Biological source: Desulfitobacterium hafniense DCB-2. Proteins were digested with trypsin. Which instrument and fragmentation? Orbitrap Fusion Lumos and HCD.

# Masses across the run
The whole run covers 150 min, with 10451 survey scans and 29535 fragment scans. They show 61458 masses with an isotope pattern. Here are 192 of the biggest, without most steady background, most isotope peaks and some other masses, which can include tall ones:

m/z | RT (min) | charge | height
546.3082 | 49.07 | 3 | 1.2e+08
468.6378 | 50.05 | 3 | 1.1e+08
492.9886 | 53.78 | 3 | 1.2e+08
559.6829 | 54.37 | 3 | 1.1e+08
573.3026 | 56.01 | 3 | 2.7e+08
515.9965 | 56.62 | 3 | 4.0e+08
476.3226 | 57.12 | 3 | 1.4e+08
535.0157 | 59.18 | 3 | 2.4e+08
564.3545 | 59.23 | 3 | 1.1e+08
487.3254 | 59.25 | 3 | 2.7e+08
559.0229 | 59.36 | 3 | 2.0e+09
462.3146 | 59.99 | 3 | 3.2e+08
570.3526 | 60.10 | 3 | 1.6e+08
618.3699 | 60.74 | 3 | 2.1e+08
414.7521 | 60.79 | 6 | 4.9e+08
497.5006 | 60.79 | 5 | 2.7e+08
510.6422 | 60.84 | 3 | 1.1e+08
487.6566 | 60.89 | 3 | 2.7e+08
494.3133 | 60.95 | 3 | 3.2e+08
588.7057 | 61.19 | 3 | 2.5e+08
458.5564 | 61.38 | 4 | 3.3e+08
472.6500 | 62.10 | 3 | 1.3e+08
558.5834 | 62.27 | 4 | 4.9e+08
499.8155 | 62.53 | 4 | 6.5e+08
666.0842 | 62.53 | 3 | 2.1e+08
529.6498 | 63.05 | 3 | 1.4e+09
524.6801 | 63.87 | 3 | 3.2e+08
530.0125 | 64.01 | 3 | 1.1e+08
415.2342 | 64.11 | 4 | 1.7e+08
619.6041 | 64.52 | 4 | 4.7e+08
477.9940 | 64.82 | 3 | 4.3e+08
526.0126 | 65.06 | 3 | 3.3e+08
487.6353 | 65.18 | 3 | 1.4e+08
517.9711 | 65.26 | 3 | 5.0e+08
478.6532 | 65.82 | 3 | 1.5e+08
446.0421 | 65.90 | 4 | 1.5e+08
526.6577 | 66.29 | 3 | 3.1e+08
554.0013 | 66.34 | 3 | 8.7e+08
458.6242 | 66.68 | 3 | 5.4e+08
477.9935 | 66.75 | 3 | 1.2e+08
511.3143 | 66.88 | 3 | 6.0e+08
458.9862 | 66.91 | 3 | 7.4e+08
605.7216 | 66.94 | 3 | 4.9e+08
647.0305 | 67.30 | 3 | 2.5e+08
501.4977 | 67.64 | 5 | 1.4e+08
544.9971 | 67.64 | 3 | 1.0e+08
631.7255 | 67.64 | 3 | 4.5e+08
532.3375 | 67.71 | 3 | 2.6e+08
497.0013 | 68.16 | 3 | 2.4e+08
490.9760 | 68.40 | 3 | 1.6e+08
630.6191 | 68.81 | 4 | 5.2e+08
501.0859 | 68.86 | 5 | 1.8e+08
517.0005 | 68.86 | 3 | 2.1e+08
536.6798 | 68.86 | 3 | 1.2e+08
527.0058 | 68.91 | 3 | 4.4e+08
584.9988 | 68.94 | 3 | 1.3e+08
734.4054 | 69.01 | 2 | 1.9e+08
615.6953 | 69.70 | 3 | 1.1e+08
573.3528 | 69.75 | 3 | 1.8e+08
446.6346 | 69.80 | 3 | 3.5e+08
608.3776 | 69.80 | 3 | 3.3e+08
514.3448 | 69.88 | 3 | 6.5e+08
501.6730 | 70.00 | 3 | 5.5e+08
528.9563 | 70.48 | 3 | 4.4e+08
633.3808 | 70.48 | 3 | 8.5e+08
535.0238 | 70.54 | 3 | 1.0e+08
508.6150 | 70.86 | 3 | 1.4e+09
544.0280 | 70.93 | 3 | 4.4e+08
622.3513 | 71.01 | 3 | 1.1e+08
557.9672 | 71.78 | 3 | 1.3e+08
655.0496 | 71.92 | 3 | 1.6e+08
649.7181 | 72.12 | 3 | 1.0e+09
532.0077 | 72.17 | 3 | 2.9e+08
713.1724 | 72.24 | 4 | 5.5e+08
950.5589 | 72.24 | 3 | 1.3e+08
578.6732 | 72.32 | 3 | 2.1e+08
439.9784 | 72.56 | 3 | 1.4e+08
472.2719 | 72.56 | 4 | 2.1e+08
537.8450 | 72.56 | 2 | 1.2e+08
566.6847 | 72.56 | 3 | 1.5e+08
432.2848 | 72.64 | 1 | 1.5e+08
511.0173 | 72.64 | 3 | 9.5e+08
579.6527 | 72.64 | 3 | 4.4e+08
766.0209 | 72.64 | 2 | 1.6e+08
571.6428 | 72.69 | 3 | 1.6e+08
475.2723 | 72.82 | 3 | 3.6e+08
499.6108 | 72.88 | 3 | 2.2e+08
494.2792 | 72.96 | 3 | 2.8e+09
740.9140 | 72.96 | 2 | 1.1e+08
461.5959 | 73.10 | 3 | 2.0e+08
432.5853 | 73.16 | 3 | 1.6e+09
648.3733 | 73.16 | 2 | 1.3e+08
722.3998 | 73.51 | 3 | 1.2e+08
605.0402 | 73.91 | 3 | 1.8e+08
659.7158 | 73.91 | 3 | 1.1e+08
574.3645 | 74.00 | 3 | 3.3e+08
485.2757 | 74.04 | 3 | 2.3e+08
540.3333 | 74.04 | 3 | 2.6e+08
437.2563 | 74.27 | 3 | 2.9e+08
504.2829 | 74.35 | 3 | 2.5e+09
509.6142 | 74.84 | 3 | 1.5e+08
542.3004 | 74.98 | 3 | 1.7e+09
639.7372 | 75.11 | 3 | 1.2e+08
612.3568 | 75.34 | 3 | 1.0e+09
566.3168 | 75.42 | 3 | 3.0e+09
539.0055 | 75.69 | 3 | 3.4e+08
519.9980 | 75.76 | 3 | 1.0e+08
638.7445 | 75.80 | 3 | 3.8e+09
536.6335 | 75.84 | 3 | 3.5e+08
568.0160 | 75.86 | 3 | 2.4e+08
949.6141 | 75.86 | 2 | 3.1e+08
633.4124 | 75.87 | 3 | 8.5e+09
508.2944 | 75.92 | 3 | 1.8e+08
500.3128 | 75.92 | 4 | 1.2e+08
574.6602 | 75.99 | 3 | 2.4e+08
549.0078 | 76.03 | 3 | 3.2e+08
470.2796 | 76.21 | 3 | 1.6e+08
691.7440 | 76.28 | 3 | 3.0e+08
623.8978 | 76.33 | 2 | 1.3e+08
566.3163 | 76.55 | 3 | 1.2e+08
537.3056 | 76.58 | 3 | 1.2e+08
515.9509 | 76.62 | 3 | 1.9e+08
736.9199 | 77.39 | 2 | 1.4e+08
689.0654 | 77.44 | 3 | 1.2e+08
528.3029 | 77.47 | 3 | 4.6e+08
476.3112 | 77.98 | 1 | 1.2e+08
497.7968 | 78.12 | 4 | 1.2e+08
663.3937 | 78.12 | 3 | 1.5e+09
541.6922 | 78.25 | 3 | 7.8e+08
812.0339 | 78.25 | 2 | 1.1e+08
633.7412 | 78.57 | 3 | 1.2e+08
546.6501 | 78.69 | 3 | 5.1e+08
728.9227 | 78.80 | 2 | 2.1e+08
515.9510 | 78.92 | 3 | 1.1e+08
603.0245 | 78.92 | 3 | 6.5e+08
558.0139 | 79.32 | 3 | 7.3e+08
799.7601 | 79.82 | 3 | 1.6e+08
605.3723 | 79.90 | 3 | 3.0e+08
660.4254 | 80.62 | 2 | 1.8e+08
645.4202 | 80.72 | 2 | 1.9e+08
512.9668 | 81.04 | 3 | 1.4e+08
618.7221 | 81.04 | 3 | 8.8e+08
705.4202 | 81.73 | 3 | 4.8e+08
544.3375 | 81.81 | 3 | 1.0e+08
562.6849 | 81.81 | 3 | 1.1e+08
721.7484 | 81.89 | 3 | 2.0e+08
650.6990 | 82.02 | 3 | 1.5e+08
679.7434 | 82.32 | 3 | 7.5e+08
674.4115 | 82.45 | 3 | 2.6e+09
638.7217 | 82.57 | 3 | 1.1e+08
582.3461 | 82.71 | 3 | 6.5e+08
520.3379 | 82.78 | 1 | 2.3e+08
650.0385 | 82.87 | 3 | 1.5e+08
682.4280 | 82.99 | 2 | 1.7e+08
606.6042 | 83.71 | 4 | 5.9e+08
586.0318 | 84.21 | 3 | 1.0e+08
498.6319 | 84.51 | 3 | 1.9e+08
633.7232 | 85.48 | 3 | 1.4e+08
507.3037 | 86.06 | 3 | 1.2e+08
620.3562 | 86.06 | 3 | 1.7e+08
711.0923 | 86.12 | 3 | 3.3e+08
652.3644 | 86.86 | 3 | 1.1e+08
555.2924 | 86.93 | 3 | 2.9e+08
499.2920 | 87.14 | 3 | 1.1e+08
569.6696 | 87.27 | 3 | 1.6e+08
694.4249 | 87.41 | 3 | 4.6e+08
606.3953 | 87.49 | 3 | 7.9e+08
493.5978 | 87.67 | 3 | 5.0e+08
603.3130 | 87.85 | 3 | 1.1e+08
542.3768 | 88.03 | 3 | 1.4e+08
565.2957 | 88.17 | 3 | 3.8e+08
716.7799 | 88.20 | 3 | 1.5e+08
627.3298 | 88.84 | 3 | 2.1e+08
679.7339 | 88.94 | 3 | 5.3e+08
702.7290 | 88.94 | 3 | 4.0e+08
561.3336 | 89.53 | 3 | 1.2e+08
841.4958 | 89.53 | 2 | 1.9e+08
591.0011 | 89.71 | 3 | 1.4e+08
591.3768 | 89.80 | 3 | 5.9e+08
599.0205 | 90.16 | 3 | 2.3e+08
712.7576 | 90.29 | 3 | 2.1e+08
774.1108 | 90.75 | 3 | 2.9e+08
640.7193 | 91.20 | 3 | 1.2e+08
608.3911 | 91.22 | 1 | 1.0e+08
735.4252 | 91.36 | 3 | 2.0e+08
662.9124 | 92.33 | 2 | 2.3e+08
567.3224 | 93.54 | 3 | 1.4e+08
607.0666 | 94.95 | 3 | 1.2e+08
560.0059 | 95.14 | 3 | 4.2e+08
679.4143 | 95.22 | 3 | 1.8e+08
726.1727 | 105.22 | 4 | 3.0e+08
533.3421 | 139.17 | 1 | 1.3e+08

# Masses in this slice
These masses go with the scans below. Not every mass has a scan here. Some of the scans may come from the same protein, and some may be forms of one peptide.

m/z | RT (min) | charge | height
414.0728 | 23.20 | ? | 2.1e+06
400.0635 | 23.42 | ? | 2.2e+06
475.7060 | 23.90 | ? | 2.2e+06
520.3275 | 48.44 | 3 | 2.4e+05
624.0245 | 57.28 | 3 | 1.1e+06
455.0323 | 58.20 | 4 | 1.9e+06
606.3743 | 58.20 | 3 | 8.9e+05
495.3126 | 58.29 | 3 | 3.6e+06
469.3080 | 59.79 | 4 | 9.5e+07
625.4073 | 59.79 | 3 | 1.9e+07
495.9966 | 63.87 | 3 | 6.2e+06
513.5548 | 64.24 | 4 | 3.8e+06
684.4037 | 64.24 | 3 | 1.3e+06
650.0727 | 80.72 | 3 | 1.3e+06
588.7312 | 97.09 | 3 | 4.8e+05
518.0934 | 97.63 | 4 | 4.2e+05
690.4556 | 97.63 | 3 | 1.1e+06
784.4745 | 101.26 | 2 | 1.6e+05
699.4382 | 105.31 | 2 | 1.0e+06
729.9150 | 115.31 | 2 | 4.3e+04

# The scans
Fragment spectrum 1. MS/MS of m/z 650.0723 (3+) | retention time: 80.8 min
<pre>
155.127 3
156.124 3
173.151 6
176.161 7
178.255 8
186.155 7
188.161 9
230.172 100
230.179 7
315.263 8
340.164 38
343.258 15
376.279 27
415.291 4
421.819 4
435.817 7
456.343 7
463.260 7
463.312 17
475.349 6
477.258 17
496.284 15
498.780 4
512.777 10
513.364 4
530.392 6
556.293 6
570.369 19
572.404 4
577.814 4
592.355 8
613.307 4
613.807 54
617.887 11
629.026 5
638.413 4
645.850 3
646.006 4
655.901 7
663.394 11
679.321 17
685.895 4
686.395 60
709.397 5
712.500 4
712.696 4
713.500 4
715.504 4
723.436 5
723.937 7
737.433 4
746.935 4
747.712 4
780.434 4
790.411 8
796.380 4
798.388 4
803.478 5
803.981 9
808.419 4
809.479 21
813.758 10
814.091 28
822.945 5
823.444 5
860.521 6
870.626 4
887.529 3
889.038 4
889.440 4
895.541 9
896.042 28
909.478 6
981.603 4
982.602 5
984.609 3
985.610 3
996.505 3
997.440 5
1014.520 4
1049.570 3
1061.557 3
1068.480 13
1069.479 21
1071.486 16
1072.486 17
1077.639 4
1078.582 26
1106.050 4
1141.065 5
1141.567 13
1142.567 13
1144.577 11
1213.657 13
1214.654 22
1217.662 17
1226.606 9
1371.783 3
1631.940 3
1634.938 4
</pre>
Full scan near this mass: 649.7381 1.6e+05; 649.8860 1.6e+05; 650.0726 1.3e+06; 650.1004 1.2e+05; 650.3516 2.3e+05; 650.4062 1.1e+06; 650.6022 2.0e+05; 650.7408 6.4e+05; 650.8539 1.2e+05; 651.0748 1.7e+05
Candidates:
- [TMT6plex]-LLGK[TMT6plex]PGDGNYVK[TMT6plex] - probable, 95%
Identified fragments:
376.279: y1
475.349: y2
638.413: y3
809.479: y5
1078.582: y8
746.935: y10²⁺
803.478: y11²⁺
343.258: b1
456.343: b2
513.364: b3
870.626: b4
435.817: b4²⁺
570.369: b7²⁺
655.901: b9²⁺
737.433: b10²⁺
1061.557: y8-NH3
315.263: a1
230.172: cleaved tag
803.981: y11²⁺ 13C

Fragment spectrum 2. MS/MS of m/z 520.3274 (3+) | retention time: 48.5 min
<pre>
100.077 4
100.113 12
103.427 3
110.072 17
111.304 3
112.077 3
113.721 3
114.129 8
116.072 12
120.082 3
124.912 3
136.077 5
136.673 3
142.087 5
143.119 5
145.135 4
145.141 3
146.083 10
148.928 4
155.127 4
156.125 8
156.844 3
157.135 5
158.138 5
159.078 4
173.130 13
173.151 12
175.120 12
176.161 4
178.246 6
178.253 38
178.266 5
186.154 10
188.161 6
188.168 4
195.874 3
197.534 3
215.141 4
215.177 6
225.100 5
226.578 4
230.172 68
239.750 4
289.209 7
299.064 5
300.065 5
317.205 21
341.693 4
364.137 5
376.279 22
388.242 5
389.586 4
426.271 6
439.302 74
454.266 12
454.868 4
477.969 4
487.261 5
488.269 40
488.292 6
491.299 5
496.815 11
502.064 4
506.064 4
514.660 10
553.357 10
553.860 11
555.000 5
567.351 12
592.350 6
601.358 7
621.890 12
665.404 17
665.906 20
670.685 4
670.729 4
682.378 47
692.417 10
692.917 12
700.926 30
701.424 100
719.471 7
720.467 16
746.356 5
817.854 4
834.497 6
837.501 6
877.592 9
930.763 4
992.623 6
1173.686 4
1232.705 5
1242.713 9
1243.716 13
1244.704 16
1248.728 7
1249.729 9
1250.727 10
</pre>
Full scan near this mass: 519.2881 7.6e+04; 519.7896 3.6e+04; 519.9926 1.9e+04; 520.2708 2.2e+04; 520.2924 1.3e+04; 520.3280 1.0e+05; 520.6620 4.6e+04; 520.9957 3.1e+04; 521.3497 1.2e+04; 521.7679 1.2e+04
Candidates:
- [TMT6plex]-SHLDGSK[TMT6plex]K[TMT6plex] - favoured, 65%
Identified fragments:
376.279: y1
877.592: y4
439.302: y4²⁺
992.623: y5
496.815: y5²⁺
553.357: y6²⁺
621.890: y7²⁺
317.205: b1
454.266: b2
567.351: b3
682.378: b4
341.693: b4²⁺
592.350: b7²⁺
289.209: a1
426.271: a2
110.072: imm H
230.172: cleaved tag
553.860: y6²⁺ 13C

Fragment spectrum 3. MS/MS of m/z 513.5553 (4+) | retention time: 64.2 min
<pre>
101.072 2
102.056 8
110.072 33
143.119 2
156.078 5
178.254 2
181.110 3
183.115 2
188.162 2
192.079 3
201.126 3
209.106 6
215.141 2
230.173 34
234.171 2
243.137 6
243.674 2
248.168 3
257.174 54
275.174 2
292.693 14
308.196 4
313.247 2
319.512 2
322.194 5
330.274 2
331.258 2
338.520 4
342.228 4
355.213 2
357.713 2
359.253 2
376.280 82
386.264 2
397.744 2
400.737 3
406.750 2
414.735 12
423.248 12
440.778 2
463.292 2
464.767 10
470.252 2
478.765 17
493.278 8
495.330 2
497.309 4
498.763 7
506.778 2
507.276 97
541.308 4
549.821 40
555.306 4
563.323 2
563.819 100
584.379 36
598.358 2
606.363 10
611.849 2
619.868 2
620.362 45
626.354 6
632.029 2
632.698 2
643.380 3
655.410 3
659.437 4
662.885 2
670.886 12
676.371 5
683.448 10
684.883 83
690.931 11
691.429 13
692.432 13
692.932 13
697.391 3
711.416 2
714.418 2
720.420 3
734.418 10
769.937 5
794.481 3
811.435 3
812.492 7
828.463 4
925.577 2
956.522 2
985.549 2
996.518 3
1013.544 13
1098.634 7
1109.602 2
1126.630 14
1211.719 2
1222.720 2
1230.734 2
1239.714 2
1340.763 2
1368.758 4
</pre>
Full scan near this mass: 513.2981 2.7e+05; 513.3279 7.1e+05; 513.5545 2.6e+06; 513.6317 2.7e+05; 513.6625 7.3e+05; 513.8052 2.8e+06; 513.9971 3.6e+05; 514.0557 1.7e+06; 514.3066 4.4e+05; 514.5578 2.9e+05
Candidates:
- [TMT6plex]-RQEANQGLIEVAHK[TMT6plex] - secure, 99%
Identified fragments:
376.280: y1
257.174: y2²⁺
584.379: y3
292.693: y3²⁺
683.448: y4
342.228: y4²⁺
812.492: y5
406.750: y5²⁺
925.577: y6
463.292: y6²⁺
643.380: b3
322.194: b3²⁺
714.418: b4
357.713: b4²⁺
828.463: b5
414.735: b5²⁺
956.522: b6
478.765: b6²⁺
1013.544: b7
507.276: b7²⁺
1126.630: b8
563.819: b8²⁺
1239.714: b9
620.362: b9²⁺
1368.758: b10
684.883: b10²⁺
734.418: b11²⁺
769.937: b12²⁺
359.253: y1-NH3
495.330: y2-H2O
794.481: y5-H2O
397.744: y5-H2O²⁺
497.309: b2-NH3
626.354: b3-NH3
697.391: b4-NH3
811.435: b5-NH3
470.252: b6-NH3²⁺
996.518: b7-NH3
498.763: b7-NH3²⁺
1109.602: b8-NH3
555.306: b8-NH3²⁺
611.849: b9-NH3²⁺
676.371: b10-NH3²⁺
985.549: a7
1098.634: a8
1211.719: a9
1340.763: a10
181.110: int. AH-CO
209.106: int. AH
215.141: int. IE-CO
243.137: int. IE
101.072: imm Q
102.056: imm E
110.072: imm H
230.173: cleaved tag

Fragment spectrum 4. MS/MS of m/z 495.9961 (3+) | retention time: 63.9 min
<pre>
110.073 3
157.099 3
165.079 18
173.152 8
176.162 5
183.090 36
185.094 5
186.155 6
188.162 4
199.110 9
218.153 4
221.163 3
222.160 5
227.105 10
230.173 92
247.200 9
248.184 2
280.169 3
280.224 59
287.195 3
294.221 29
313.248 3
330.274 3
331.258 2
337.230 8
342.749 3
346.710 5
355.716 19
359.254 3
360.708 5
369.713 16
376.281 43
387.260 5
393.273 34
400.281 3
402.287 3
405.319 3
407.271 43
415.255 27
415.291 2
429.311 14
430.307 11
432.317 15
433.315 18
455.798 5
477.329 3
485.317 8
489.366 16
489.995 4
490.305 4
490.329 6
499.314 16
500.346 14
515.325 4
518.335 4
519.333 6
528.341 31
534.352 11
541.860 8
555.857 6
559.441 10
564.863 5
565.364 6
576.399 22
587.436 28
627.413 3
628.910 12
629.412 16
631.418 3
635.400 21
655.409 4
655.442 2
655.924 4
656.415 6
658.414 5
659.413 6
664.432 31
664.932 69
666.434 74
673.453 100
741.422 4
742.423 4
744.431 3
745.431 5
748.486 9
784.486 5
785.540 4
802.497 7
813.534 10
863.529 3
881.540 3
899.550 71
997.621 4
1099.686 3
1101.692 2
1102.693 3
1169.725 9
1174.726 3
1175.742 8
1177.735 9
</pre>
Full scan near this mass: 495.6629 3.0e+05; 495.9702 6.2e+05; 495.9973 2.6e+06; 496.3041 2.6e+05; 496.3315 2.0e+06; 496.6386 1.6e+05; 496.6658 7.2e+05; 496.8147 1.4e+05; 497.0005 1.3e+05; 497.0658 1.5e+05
Candidates:
- [TMT6plex]-K[TMT6plex]PEPSIK[TMT6plex] - secure, 99%
Identified fragments:
376.281: y1
489.366: y2
576.399: y3
673.453: y4
337.230: y4²⁺
802.497: y5
899.550: y6
587.436: b1
294.221: b1²⁺
342.749: b2²⁺
813.534: b3
407.271: b3²⁺
455.798: b4²⁺
997.621: b5
499.314: b5²⁺
555.857: b6²⁺
359.254: y1-NH3
655.442: y4-H2O
784.486: y5-H2O
881.540: y6-H2O
490.305: b5-H2O²⁺
559.441: a1
785.540: a3
489.995: precursor-H2O³⁺
230.173: cleaved tag
490.329: precursor-H2O³⁺ 13C

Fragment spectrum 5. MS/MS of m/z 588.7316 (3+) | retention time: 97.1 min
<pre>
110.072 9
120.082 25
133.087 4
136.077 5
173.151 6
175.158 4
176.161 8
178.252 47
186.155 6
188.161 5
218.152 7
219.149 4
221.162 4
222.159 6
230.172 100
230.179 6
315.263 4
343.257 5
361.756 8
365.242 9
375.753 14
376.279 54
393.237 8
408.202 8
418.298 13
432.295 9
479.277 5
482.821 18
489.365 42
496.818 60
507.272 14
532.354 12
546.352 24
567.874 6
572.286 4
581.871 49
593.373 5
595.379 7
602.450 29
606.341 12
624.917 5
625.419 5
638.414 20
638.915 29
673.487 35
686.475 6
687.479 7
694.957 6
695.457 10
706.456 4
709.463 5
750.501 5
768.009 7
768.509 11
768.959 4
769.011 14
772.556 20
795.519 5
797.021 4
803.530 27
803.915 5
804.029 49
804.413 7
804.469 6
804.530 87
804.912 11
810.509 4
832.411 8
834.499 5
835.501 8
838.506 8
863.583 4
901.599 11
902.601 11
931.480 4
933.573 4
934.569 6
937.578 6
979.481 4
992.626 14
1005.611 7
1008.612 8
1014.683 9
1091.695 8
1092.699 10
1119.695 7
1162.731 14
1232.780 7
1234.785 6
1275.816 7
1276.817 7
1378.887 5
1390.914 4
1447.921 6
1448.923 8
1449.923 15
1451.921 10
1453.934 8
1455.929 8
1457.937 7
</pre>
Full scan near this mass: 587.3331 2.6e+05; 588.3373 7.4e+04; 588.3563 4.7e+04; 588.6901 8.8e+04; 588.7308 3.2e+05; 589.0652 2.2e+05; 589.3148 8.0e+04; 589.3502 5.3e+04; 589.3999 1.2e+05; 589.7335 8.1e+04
Candidates:
- [TMT6plex]-YK[TMT6plex]IEVALLK[TMT6plex] - secure, 99%
Identified fragments:
376.279: y1
489.365: y2
602.450: y3
673.487: y4
772.556: y5
901.599: y6
1014.683: y7
686.475: y8²⁺
393.237: b1
750.501: b2
375.753: b2²⁺
863.583: b3
432.295: b3²⁺
992.626: b4
496.818: b4²⁺
1091.695: b5
546.352: b5²⁺
1162.731: b6
581.871: b6²⁺
1275.816: b7
638.414: b7²⁺
694.957: b8²⁺
365.242: a1
136.077: imm Y
230.172: cleaved tag
638.915: b7²⁺ 13C
902.601: y6 13C
1092.699: b5 13C
1276.817: b7 13C

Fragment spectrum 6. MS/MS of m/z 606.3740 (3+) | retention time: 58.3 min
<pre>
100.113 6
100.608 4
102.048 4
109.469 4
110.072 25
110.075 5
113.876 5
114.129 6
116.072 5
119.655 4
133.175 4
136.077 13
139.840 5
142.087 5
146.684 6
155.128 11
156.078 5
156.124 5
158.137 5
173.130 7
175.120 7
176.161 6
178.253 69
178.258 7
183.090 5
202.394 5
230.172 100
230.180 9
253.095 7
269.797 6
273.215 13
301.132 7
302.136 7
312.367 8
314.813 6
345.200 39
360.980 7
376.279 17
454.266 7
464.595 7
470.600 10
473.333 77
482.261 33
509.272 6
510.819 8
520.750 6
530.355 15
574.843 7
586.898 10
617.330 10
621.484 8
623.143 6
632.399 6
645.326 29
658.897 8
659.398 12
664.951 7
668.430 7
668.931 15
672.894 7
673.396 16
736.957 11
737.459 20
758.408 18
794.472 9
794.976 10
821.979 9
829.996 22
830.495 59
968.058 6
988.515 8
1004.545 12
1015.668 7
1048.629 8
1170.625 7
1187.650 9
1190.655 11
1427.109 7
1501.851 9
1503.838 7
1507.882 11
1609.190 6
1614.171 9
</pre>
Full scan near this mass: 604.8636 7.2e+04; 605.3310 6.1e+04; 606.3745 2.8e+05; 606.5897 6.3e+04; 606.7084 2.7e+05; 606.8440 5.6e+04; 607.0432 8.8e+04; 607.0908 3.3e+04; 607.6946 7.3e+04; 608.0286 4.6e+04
Candidates:
- [TMT6plex]-DHYITQK[TMT6plex]PK[TMT6plex] - secure, 99%
Identified fragments:
376.279: y1
473.333: y2
530.355: y5²⁺
586.898: y6²⁺
668.430: y7²⁺
736.957: y8²⁺
345.200: b1
482.261: b2
645.326: b3
758.408: b4
672.894: b7²⁺
454.266: a2
617.330: a3
110.072: imm H
136.077: imm Y
230.172: cleaved tag

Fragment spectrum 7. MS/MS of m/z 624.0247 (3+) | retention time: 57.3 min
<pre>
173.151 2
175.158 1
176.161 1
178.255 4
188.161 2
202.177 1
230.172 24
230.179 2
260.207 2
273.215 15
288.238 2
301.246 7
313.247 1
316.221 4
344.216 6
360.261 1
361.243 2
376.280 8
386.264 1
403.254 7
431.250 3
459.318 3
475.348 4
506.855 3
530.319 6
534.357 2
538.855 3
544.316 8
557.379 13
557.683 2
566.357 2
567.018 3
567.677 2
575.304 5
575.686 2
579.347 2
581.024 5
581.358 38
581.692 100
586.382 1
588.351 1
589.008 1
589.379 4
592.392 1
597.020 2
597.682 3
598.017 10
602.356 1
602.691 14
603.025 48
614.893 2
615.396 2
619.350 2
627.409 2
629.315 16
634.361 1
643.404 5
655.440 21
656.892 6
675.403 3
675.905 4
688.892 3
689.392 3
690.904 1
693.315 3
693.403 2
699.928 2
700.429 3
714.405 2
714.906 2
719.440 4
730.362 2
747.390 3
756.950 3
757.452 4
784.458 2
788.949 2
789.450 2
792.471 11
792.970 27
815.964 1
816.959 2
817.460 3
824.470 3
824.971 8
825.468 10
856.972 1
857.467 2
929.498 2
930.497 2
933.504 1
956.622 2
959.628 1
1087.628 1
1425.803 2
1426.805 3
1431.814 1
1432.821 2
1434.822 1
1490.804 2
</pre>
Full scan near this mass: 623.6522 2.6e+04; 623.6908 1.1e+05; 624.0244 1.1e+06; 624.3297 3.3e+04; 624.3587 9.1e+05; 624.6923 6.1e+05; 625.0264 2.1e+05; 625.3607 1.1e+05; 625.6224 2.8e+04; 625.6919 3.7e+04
Candidates:
- [TMT6plex]-NSM[Oxidation]DTK[TMT6plex]PM[Oxidation]VK[TMT6plex] - probable, 85%
Identified fragments:
376.280: y1
475.348: y2
719.440: y4
538.855: y5²⁺
589.379: y6²⁺
344.216: b1
431.250: b2
693.315: b4
655.440: y4-CH4SO
506.855: y5-CH4SO²⁺
557.379: y6-CH4SO²⁺
629.315: b4-CH4SO
730.362: b5-CH4SO
1087.628: b6-CH4SO
316.221: a1
403.254: a2
602.691: precursor-CH4SO³⁺
230.172: cleaved tag

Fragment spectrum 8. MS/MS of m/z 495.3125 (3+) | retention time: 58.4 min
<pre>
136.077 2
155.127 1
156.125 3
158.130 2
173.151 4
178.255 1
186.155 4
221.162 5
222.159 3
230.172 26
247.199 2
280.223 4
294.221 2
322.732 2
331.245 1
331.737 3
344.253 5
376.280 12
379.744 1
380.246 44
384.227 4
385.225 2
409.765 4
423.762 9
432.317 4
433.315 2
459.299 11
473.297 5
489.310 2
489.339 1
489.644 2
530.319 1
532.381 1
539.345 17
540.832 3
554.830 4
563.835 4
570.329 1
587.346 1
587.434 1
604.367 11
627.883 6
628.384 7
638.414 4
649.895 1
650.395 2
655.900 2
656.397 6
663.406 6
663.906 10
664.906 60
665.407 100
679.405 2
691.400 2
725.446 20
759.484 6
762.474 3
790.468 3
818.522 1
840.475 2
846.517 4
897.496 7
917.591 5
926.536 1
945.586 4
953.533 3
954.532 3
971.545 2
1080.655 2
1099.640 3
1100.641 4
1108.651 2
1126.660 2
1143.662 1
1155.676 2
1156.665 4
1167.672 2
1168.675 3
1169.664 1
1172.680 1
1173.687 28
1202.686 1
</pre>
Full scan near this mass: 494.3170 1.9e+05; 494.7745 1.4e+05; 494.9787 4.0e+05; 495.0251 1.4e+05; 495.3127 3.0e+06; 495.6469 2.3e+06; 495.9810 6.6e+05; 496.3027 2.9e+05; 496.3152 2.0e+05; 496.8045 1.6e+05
Candidates:
- [TMT6plex]-K[TMT6plex]GDSVYK[TMT6plex] - secure, 99%
Identified fragments:
376.280: y1
539.345: y2
638.414: y3
725.446: y4
840.475: y5
897.496: y6
587.434: b1
294.221: b1²⁺
322.732: b2²⁺
759.484: b3
380.246: b3²⁺
846.517: b4
423.762: b4²⁺
945.586: b5
473.297: b5²⁺
1108.651: b6
554.830: b6²⁺
818.522: a4
917.591: a5
1080.655: a6
489.310: precursor-H2O³⁺
136.077: imm Y
230.172: cleaved tag
489.644: precursor-H2O³⁺ 13C

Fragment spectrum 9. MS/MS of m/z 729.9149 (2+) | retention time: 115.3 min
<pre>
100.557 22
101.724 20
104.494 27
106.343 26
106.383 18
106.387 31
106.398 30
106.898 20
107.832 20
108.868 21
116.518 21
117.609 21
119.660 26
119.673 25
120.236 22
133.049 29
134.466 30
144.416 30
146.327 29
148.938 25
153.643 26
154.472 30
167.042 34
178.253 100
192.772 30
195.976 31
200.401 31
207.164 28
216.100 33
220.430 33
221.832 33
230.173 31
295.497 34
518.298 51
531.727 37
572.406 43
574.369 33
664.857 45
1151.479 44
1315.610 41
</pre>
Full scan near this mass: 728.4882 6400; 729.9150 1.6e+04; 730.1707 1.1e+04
Candidates: none found

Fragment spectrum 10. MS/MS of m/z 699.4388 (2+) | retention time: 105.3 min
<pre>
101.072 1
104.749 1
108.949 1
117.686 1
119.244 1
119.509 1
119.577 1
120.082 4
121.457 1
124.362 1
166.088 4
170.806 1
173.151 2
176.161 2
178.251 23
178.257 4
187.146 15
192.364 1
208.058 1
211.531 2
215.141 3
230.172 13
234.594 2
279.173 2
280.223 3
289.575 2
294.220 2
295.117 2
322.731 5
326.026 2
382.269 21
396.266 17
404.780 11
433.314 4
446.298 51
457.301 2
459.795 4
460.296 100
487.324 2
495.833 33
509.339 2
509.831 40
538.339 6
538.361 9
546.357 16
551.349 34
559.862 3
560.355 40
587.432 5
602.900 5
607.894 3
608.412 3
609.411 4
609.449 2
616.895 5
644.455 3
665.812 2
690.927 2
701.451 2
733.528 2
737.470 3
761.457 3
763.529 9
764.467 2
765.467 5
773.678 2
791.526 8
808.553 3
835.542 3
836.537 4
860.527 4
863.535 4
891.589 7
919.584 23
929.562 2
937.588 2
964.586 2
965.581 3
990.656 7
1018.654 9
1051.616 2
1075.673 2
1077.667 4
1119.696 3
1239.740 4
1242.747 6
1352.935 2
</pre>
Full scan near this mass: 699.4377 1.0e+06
Candidates:
- [TMT6plex]-K[TMT6plex]GFQVTLF - secure, 99%
Identified fragments:
166.088: y1
279.173: y2
587.432: b1
644.455: b2
791.526: b3
919.584: b4
460.296: b4²⁺
1018.654: b5
509.831: b5²⁺
1119.696: b6
560.355: b6²⁺
616.895: b7²⁺
551.349: b6-H2O²⁺
607.894: b7-H2O²⁺
763.529: a3
891.589: a4
990.656: a5
690.927: precursor-NH3²⁺
187.146: int. TL-CO
215.141: int. TL
101.072: imm Q
120.082: imm F
230.172: cleaved tag

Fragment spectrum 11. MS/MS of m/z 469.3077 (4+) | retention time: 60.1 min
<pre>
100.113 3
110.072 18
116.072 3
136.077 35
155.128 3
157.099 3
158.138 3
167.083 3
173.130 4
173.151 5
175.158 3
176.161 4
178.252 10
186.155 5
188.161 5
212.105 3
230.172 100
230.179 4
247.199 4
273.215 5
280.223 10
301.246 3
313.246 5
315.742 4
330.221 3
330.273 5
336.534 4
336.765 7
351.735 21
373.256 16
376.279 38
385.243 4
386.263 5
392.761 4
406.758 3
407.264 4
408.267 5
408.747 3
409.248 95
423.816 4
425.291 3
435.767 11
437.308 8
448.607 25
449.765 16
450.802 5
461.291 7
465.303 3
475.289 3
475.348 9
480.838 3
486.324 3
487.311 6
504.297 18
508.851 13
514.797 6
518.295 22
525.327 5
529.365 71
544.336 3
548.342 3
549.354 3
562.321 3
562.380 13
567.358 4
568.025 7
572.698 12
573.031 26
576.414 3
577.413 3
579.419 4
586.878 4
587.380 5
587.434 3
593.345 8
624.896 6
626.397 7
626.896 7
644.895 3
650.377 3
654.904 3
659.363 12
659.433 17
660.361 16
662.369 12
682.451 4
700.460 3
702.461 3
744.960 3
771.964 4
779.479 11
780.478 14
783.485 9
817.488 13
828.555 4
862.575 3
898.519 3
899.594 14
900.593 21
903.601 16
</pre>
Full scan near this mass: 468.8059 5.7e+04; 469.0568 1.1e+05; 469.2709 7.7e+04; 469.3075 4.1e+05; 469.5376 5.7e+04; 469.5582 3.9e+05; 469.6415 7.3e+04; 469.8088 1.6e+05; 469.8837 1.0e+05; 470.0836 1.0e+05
Candidates:
- [TMT6plex]-K[TMT6plex]DDPNLK[TMT6plex]K[TMT6plex] - secure, 99%
Identified fragments:
376.279: y1
423.816: y3²⁺
480.838: y4²⁺
529.365: y5²⁺
586.878: y6²⁺
587.434: b1
702.461: b2
351.735: b2²⁺
817.488: b3
409.248: b3²⁺
514.797: b5²⁺
682.451: int. PNLK[TMT6plex]
230.172: cleaved tag
587.380: y6²⁺ 13C

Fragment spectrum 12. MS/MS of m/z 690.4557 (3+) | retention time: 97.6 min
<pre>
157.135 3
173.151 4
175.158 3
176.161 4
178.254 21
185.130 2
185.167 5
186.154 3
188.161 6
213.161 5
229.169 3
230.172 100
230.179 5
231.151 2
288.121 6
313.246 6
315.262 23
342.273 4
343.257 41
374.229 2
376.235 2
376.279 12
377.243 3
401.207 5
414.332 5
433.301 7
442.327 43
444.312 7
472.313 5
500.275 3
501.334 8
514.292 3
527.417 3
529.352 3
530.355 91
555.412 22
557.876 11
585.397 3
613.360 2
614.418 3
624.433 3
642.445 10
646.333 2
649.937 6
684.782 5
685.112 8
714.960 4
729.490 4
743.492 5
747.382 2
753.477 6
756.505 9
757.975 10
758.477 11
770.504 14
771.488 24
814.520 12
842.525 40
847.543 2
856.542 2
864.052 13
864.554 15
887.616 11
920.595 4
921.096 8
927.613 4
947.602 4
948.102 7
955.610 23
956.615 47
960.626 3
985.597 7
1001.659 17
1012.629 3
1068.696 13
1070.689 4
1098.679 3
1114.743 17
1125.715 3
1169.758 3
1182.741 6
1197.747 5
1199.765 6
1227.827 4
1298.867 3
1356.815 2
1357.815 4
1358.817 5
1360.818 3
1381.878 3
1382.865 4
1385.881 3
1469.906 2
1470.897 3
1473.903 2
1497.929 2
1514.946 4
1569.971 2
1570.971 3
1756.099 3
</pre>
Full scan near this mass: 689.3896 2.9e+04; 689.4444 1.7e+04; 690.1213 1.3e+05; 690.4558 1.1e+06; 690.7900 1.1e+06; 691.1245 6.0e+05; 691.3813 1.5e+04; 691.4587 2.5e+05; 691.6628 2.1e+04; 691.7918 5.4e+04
Candidates:
- [TMT6plex]-IVISEAILNK[TMT6plex]PGK[TMT6plex] - secure, 99%
Identified fragments:
376.279: y1
433.301: y2
530.355: y3
887.616: y4
444.312: y4²⁺
1001.659: y5
501.334: y5²⁺
1114.743: y6
557.876: y6²⁺
1227.827: y7
614.418: y7²⁺
1298.867: y8
649.937: y8²⁺
1514.946: y10
757.975: y10²⁺
814.520: y11²⁺
864.052: y12²⁺
343.257: b1
442.327: b2
555.412: b3
642.445: b4
771.488: b5
842.525: b6
955.610: b7
1068.696: b8
1182.741: b9
770.504: b10²⁺
847.543: b12²⁺
1497.929: y10-NH3
624.433: b4-H2O
753.477: b5-H2O
315.262: a1
414.332: a2
527.417: a3
743.492: a5
927.613: a7
684.782: precursor-NH3³⁺
157.135: int. AI-CO
185.130: int. AI
185.167: int. VI-CO
213.161: int. VI
288.121: int. SEA
401.207: int. ISEA
472.313: int. NK[TMT6plex]
585.397: int. LNK[TMT6plex]
230.172: cleaved tag
685.112: precursor-NH3³⁺ 13C
758.477: y10²⁺ 13C
864.554: y12²⁺ 13C

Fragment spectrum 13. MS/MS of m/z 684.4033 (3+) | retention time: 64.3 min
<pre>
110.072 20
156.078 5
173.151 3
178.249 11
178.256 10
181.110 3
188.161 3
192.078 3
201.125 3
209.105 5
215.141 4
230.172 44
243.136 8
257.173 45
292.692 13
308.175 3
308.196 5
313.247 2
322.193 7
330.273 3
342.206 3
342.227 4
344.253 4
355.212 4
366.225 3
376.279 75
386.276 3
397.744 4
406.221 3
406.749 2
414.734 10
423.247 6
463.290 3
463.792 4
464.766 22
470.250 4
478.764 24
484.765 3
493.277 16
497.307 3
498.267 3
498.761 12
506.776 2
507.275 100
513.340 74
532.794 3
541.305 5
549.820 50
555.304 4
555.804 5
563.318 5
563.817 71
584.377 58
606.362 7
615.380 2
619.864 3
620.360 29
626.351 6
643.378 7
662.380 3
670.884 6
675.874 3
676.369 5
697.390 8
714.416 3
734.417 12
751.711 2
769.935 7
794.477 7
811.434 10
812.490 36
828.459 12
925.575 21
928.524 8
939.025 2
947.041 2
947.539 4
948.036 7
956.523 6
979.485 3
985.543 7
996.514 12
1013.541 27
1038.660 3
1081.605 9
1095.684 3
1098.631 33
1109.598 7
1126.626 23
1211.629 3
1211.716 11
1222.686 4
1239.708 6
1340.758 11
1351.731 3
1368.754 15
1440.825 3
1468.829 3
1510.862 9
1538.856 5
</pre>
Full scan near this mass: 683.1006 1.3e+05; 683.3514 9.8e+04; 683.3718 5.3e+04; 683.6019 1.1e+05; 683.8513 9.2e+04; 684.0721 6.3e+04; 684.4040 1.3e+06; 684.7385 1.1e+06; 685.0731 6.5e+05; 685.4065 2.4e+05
Same neutral mass as scan 3, in a different charge state and at about the same time. Recurring here: scan 3's y2²⁺, y3, y3²⁺, y4²⁺, y5, y5²⁺, y6 and y6²⁺.
Candidates:
- [TMT6plex]-RQEANQGLIEVAHK[TMT6plex] - secure, 99%
Identified fragments:
376.279: y1
513.340: y2
257.173: y2²⁺
584.377: y3
292.692: y3²⁺
342.227: y4²⁺
812.490: y5
406.749: y5²⁺
925.575: y6
463.290: y6²⁺
1038.660: y7
1095.684: y8
386.276: b1
643.378: b3
322.193: b3²⁺
714.416: b4
828.459: b5
414.734: b5²⁺
956.523: b6
478.764: b6²⁺
1013.541: b7
507.275: b7²⁺
1126.626: b8
563.817: b8²⁺
1239.708: b9
620.360: b9²⁺
1368.754: b10
734.417: b11²⁺
1538.856: b12
769.935: b12²⁺
794.477: y5-H2O
397.744: y5-H2O²⁺
497.307: b2-NH3
626.351: b3-NH3
697.390: b4-NH3
811.434: b5-NH3
406.221: b5-NH3²⁺
470.250: b6-NH3²⁺
996.514: b7-NH3
498.267: b7-H2O²⁺
498.761: b7-NH3²⁺
1109.598: b8-NH3
555.304: b8-NH3²⁺
1222.686: b9-NH3
1351.731: b10-NH3
675.874: b10-H2O²⁺
676.369: b10-NH3²⁺
615.380: a3
928.524: a6
985.543: a7
1098.631: a8
1211.716: a9
1340.758: a10
1510.862: a12
181.110: int. AH-CO
209.105: int. AH
215.141: int. IE-CO
243.136: int. IE
308.175: int. VAH
342.206: int. IEV
110.072: imm H
230.172: cleaved tag
555.804: b8-NH3²⁺ 13C

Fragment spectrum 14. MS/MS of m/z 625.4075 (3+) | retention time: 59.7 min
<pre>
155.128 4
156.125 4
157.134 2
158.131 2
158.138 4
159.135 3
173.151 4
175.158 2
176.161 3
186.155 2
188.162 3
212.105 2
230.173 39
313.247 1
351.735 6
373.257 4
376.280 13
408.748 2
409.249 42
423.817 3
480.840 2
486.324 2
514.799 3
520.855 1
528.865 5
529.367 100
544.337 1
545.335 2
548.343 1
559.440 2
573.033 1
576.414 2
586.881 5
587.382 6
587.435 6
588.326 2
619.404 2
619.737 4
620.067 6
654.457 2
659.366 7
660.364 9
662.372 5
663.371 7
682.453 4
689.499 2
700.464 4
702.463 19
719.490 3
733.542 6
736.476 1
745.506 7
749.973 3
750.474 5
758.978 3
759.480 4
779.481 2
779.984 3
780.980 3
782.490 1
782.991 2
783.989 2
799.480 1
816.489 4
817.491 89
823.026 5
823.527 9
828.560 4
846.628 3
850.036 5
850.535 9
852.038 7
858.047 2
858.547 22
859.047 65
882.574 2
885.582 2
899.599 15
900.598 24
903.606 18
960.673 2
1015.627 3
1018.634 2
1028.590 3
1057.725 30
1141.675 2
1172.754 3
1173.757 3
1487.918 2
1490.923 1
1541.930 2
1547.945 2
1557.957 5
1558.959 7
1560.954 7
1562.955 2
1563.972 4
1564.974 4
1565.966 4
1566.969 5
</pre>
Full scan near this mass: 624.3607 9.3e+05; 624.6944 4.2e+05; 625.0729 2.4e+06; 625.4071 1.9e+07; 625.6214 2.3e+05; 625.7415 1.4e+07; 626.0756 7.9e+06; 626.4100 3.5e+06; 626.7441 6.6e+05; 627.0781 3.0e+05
The same neutral mass as scan 11, at another charge and at about the same time. The peaks in common include scan 11's b3, b3²⁺, b5²⁺, y1, y3²⁺, y4²⁺, y5²⁺ and y6²⁺.
Candidates:
- [TMT6plex]-K[TMT6plex]DDPNLK[TMT6plex]K[TMT6plex] - secure, 99%
Identified fragments:
376.280: y1
733.542: y2
846.628: y3
423.817: y3²⁺
960.673: y4
480.840: y4²⁺
1057.725: y5
529.367: y5²⁺
1172.754: y6
586.881: y6²⁺
587.435: b1
702.463: b2
351.735: b2²⁺
817.491: b3
409.249: b3²⁺
1028.590: b5
514.799: b5²⁺
1141.675: b6
749.973: b7²⁺
520.855: y5-NH3²⁺
799.480: b3-H2O
559.440: a1
619.404: precursor-H2O³⁺
619.737: precursor-NH3³⁺
212.105: int. PN
682.453: int. PNLK[TMT6plex]
230.173: cleaved tag
587.382: y6²⁺ 13C
620.067: precursor-NH3³⁺ 13C
750.474: b7²⁺ 13C
1173.757: y6 13C

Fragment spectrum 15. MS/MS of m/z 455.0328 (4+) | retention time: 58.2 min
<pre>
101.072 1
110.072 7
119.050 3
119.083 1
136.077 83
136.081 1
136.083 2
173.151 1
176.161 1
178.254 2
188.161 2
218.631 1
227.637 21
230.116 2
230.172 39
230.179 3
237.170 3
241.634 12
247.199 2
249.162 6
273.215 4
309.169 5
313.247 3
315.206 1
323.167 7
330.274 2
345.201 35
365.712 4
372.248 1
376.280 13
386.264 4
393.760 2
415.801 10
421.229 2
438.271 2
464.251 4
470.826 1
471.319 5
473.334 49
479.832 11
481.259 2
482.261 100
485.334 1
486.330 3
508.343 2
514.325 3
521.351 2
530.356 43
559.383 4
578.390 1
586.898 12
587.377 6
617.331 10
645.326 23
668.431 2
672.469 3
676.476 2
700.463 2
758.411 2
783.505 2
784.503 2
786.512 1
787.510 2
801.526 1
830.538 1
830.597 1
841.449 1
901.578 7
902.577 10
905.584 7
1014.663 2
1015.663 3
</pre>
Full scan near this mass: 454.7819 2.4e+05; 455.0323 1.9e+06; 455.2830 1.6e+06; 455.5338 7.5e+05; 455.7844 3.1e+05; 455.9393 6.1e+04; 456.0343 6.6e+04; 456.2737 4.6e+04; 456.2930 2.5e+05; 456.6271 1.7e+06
Same neutral mass as scan 6, in a different charge state and at about the same time. The peaks in common include scan 6's b2, b3, b4, y1, y2, y5²⁺, y6²⁺ and y7²⁺.
Candidates:
- [TMT6plex]-DHYITQK[TMT6plex]PK[TMT6plex] - secure, 99%
Identified fragments:
376.280: y1
473.334: y2
237.170: y2²⁺
830.597: y3
415.801: y3²⁺
479.832: y4²⁺
530.356: y5²⁺
586.898: y6²⁺
668.431: y7²⁺
345.201: b1
482.261: b2
241.634: b2²⁺
645.326: b3
323.167: b3²⁺
758.411: b4
471.319: y4-NH3²⁺
521.351: y5-H2O²⁺
578.390: y6-NH3²⁺
464.251: b2-H2O
841.449: b5-H2O
421.229: b5-H2O²⁺
617.331: a3
230.116: int. TQ
486.330: int. QK[TMT6plex]
587.377: int. TQK[TMT6plex]
700.463: int. ITQK[TMT6plex]
101.072: imm Q
110.072: imm H
136.077: imm Y
230.172: cleaved tag

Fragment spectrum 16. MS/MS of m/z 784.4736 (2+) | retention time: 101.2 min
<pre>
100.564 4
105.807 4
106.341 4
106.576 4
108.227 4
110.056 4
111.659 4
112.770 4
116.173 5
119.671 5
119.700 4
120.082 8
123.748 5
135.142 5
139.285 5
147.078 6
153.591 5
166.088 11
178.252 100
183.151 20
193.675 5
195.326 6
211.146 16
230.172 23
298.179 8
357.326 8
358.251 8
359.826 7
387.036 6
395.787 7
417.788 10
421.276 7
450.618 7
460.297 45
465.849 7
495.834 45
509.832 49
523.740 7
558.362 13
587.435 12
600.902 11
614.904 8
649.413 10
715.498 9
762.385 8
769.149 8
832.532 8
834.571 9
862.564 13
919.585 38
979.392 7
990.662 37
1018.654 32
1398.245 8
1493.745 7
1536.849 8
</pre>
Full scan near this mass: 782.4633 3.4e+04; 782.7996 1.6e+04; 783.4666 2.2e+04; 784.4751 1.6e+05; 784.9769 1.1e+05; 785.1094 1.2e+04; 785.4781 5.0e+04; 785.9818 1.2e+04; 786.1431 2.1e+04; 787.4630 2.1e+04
Candidates:
- [TMT6plex]-K[TMT6plex]QFGVPLSSF - secure, 99%
Identified fragments:
166.088: y1
587.435: b1
715.498: b2
862.564: b3
919.585: b4
1018.654: b5
509.832: b5²⁺
558.362: b6²⁺
614.904: b7²⁺
649.413: b8-H2O²⁺
834.571: a3
990.662: a5
298.179: int. PLS
120.082: imm F
230.172: cleaved tag

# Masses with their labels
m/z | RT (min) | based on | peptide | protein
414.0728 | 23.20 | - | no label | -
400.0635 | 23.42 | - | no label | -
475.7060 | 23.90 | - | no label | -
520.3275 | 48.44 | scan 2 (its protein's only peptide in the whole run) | [TMT6plex]-SHLDGSK[TMT6plex]K[TMT6plex] (uncertain) | tgt, if the peptide is right (rests on one peptide)
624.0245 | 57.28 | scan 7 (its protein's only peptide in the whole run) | [TMT6plex]-NSM[Oxidation]DTK[TMT6plex]PM[Oxidation]VK[TMT6plex] | RNA methyltransferase, TrmA family (B8FPA8) (rests on one peptide)
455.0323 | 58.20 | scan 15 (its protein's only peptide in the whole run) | [TMT6plex]-DHYITQK[TMT6plex]PK[TMT6plex] | Metal dependent phosphohydrolase (B8FVP2) (rests on one peptide)
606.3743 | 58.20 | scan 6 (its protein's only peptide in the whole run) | [TMT6plex]-DHYITQK[TMT6plex]PK[TMT6plex] | Metal dependent phosphohydrolase (B8FVP2) (rests on one peptide)
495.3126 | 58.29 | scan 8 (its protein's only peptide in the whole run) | [TMT6plex]-K[TMT6plex]GDSVYK[TMT6plex] | Peptidoglycan-binding LysM (B8FXD2) (rests on one peptide)
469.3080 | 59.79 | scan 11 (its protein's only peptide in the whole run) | [TMT6plex]-K[TMT6plex]DDPNLK[TMT6plex]K[TMT6plex] | Lipoprotein (B8FP12) (rests on one peptide)
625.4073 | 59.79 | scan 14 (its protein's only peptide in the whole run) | [TMT6plex]-K[TMT6plex]DDPNLK[TMT6plex]K[TMT6plex] | Lipoprotein (B8FP12) (rests on one peptide)
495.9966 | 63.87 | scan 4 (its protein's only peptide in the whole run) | [TMT6plex]-K[TMT6plex]PEPSIK[TMT6plex] | asparaginase (B8G030) (rests on one peptide)
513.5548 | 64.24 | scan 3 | [TMT6plex]-RQEANQGLIEVAHK[TMT6plex] | Cobalamin (Vitamin B12) biosynthesis CbiX protein (B8G240)
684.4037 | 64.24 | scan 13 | [TMT6plex]-RQEANQGLIEVAHK[TMT6plex] | Cobalamin (Vitamin B12) biosynthesis CbiX protein (B8G240)
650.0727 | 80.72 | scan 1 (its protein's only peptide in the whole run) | [TMT6plex]-LLGK[TMT6plex]PGDGNYVK[TMT6plex] | Dihydroorotase, multifunctional complex type (B8FQF4) (rests on one peptide)
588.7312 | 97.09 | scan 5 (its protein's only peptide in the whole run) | [TMT6plex]-YK[TMT6plex]IEVALLK[TMT6plex] | Putative RNA methylase (B8G1K8) (rests on one peptide)
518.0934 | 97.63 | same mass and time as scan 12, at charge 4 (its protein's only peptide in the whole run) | [TMT6plex]-IVISEAILNK[TMT6plex]PGK[TMT6plex] | Diguanylate cyclase and metal dependent phosphohydrolase (B8FST4) (rests on one peptide)
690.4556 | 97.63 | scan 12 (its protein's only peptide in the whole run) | [TMT6plex]-IVISEAILNK[TMT6plex]PGK[TMT6plex] | Diguanylate cyclase and metal dependent phosphohydrolase (B8FST4) (rests on one peptide)
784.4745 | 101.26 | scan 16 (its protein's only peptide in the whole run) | [TMT6plex]-K[TMT6plex]QFGVPLSSF | Acyl-CoA dehydrogenase domain protein (B8FWN3) (rests on one peptide)
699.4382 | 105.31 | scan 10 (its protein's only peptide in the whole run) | [TMT6plex]-K[TMT6plex]GFQVTLF | FAD dependent oxidoreductase (B8G1B5) (rests on one peptide)
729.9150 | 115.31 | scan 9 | no label | -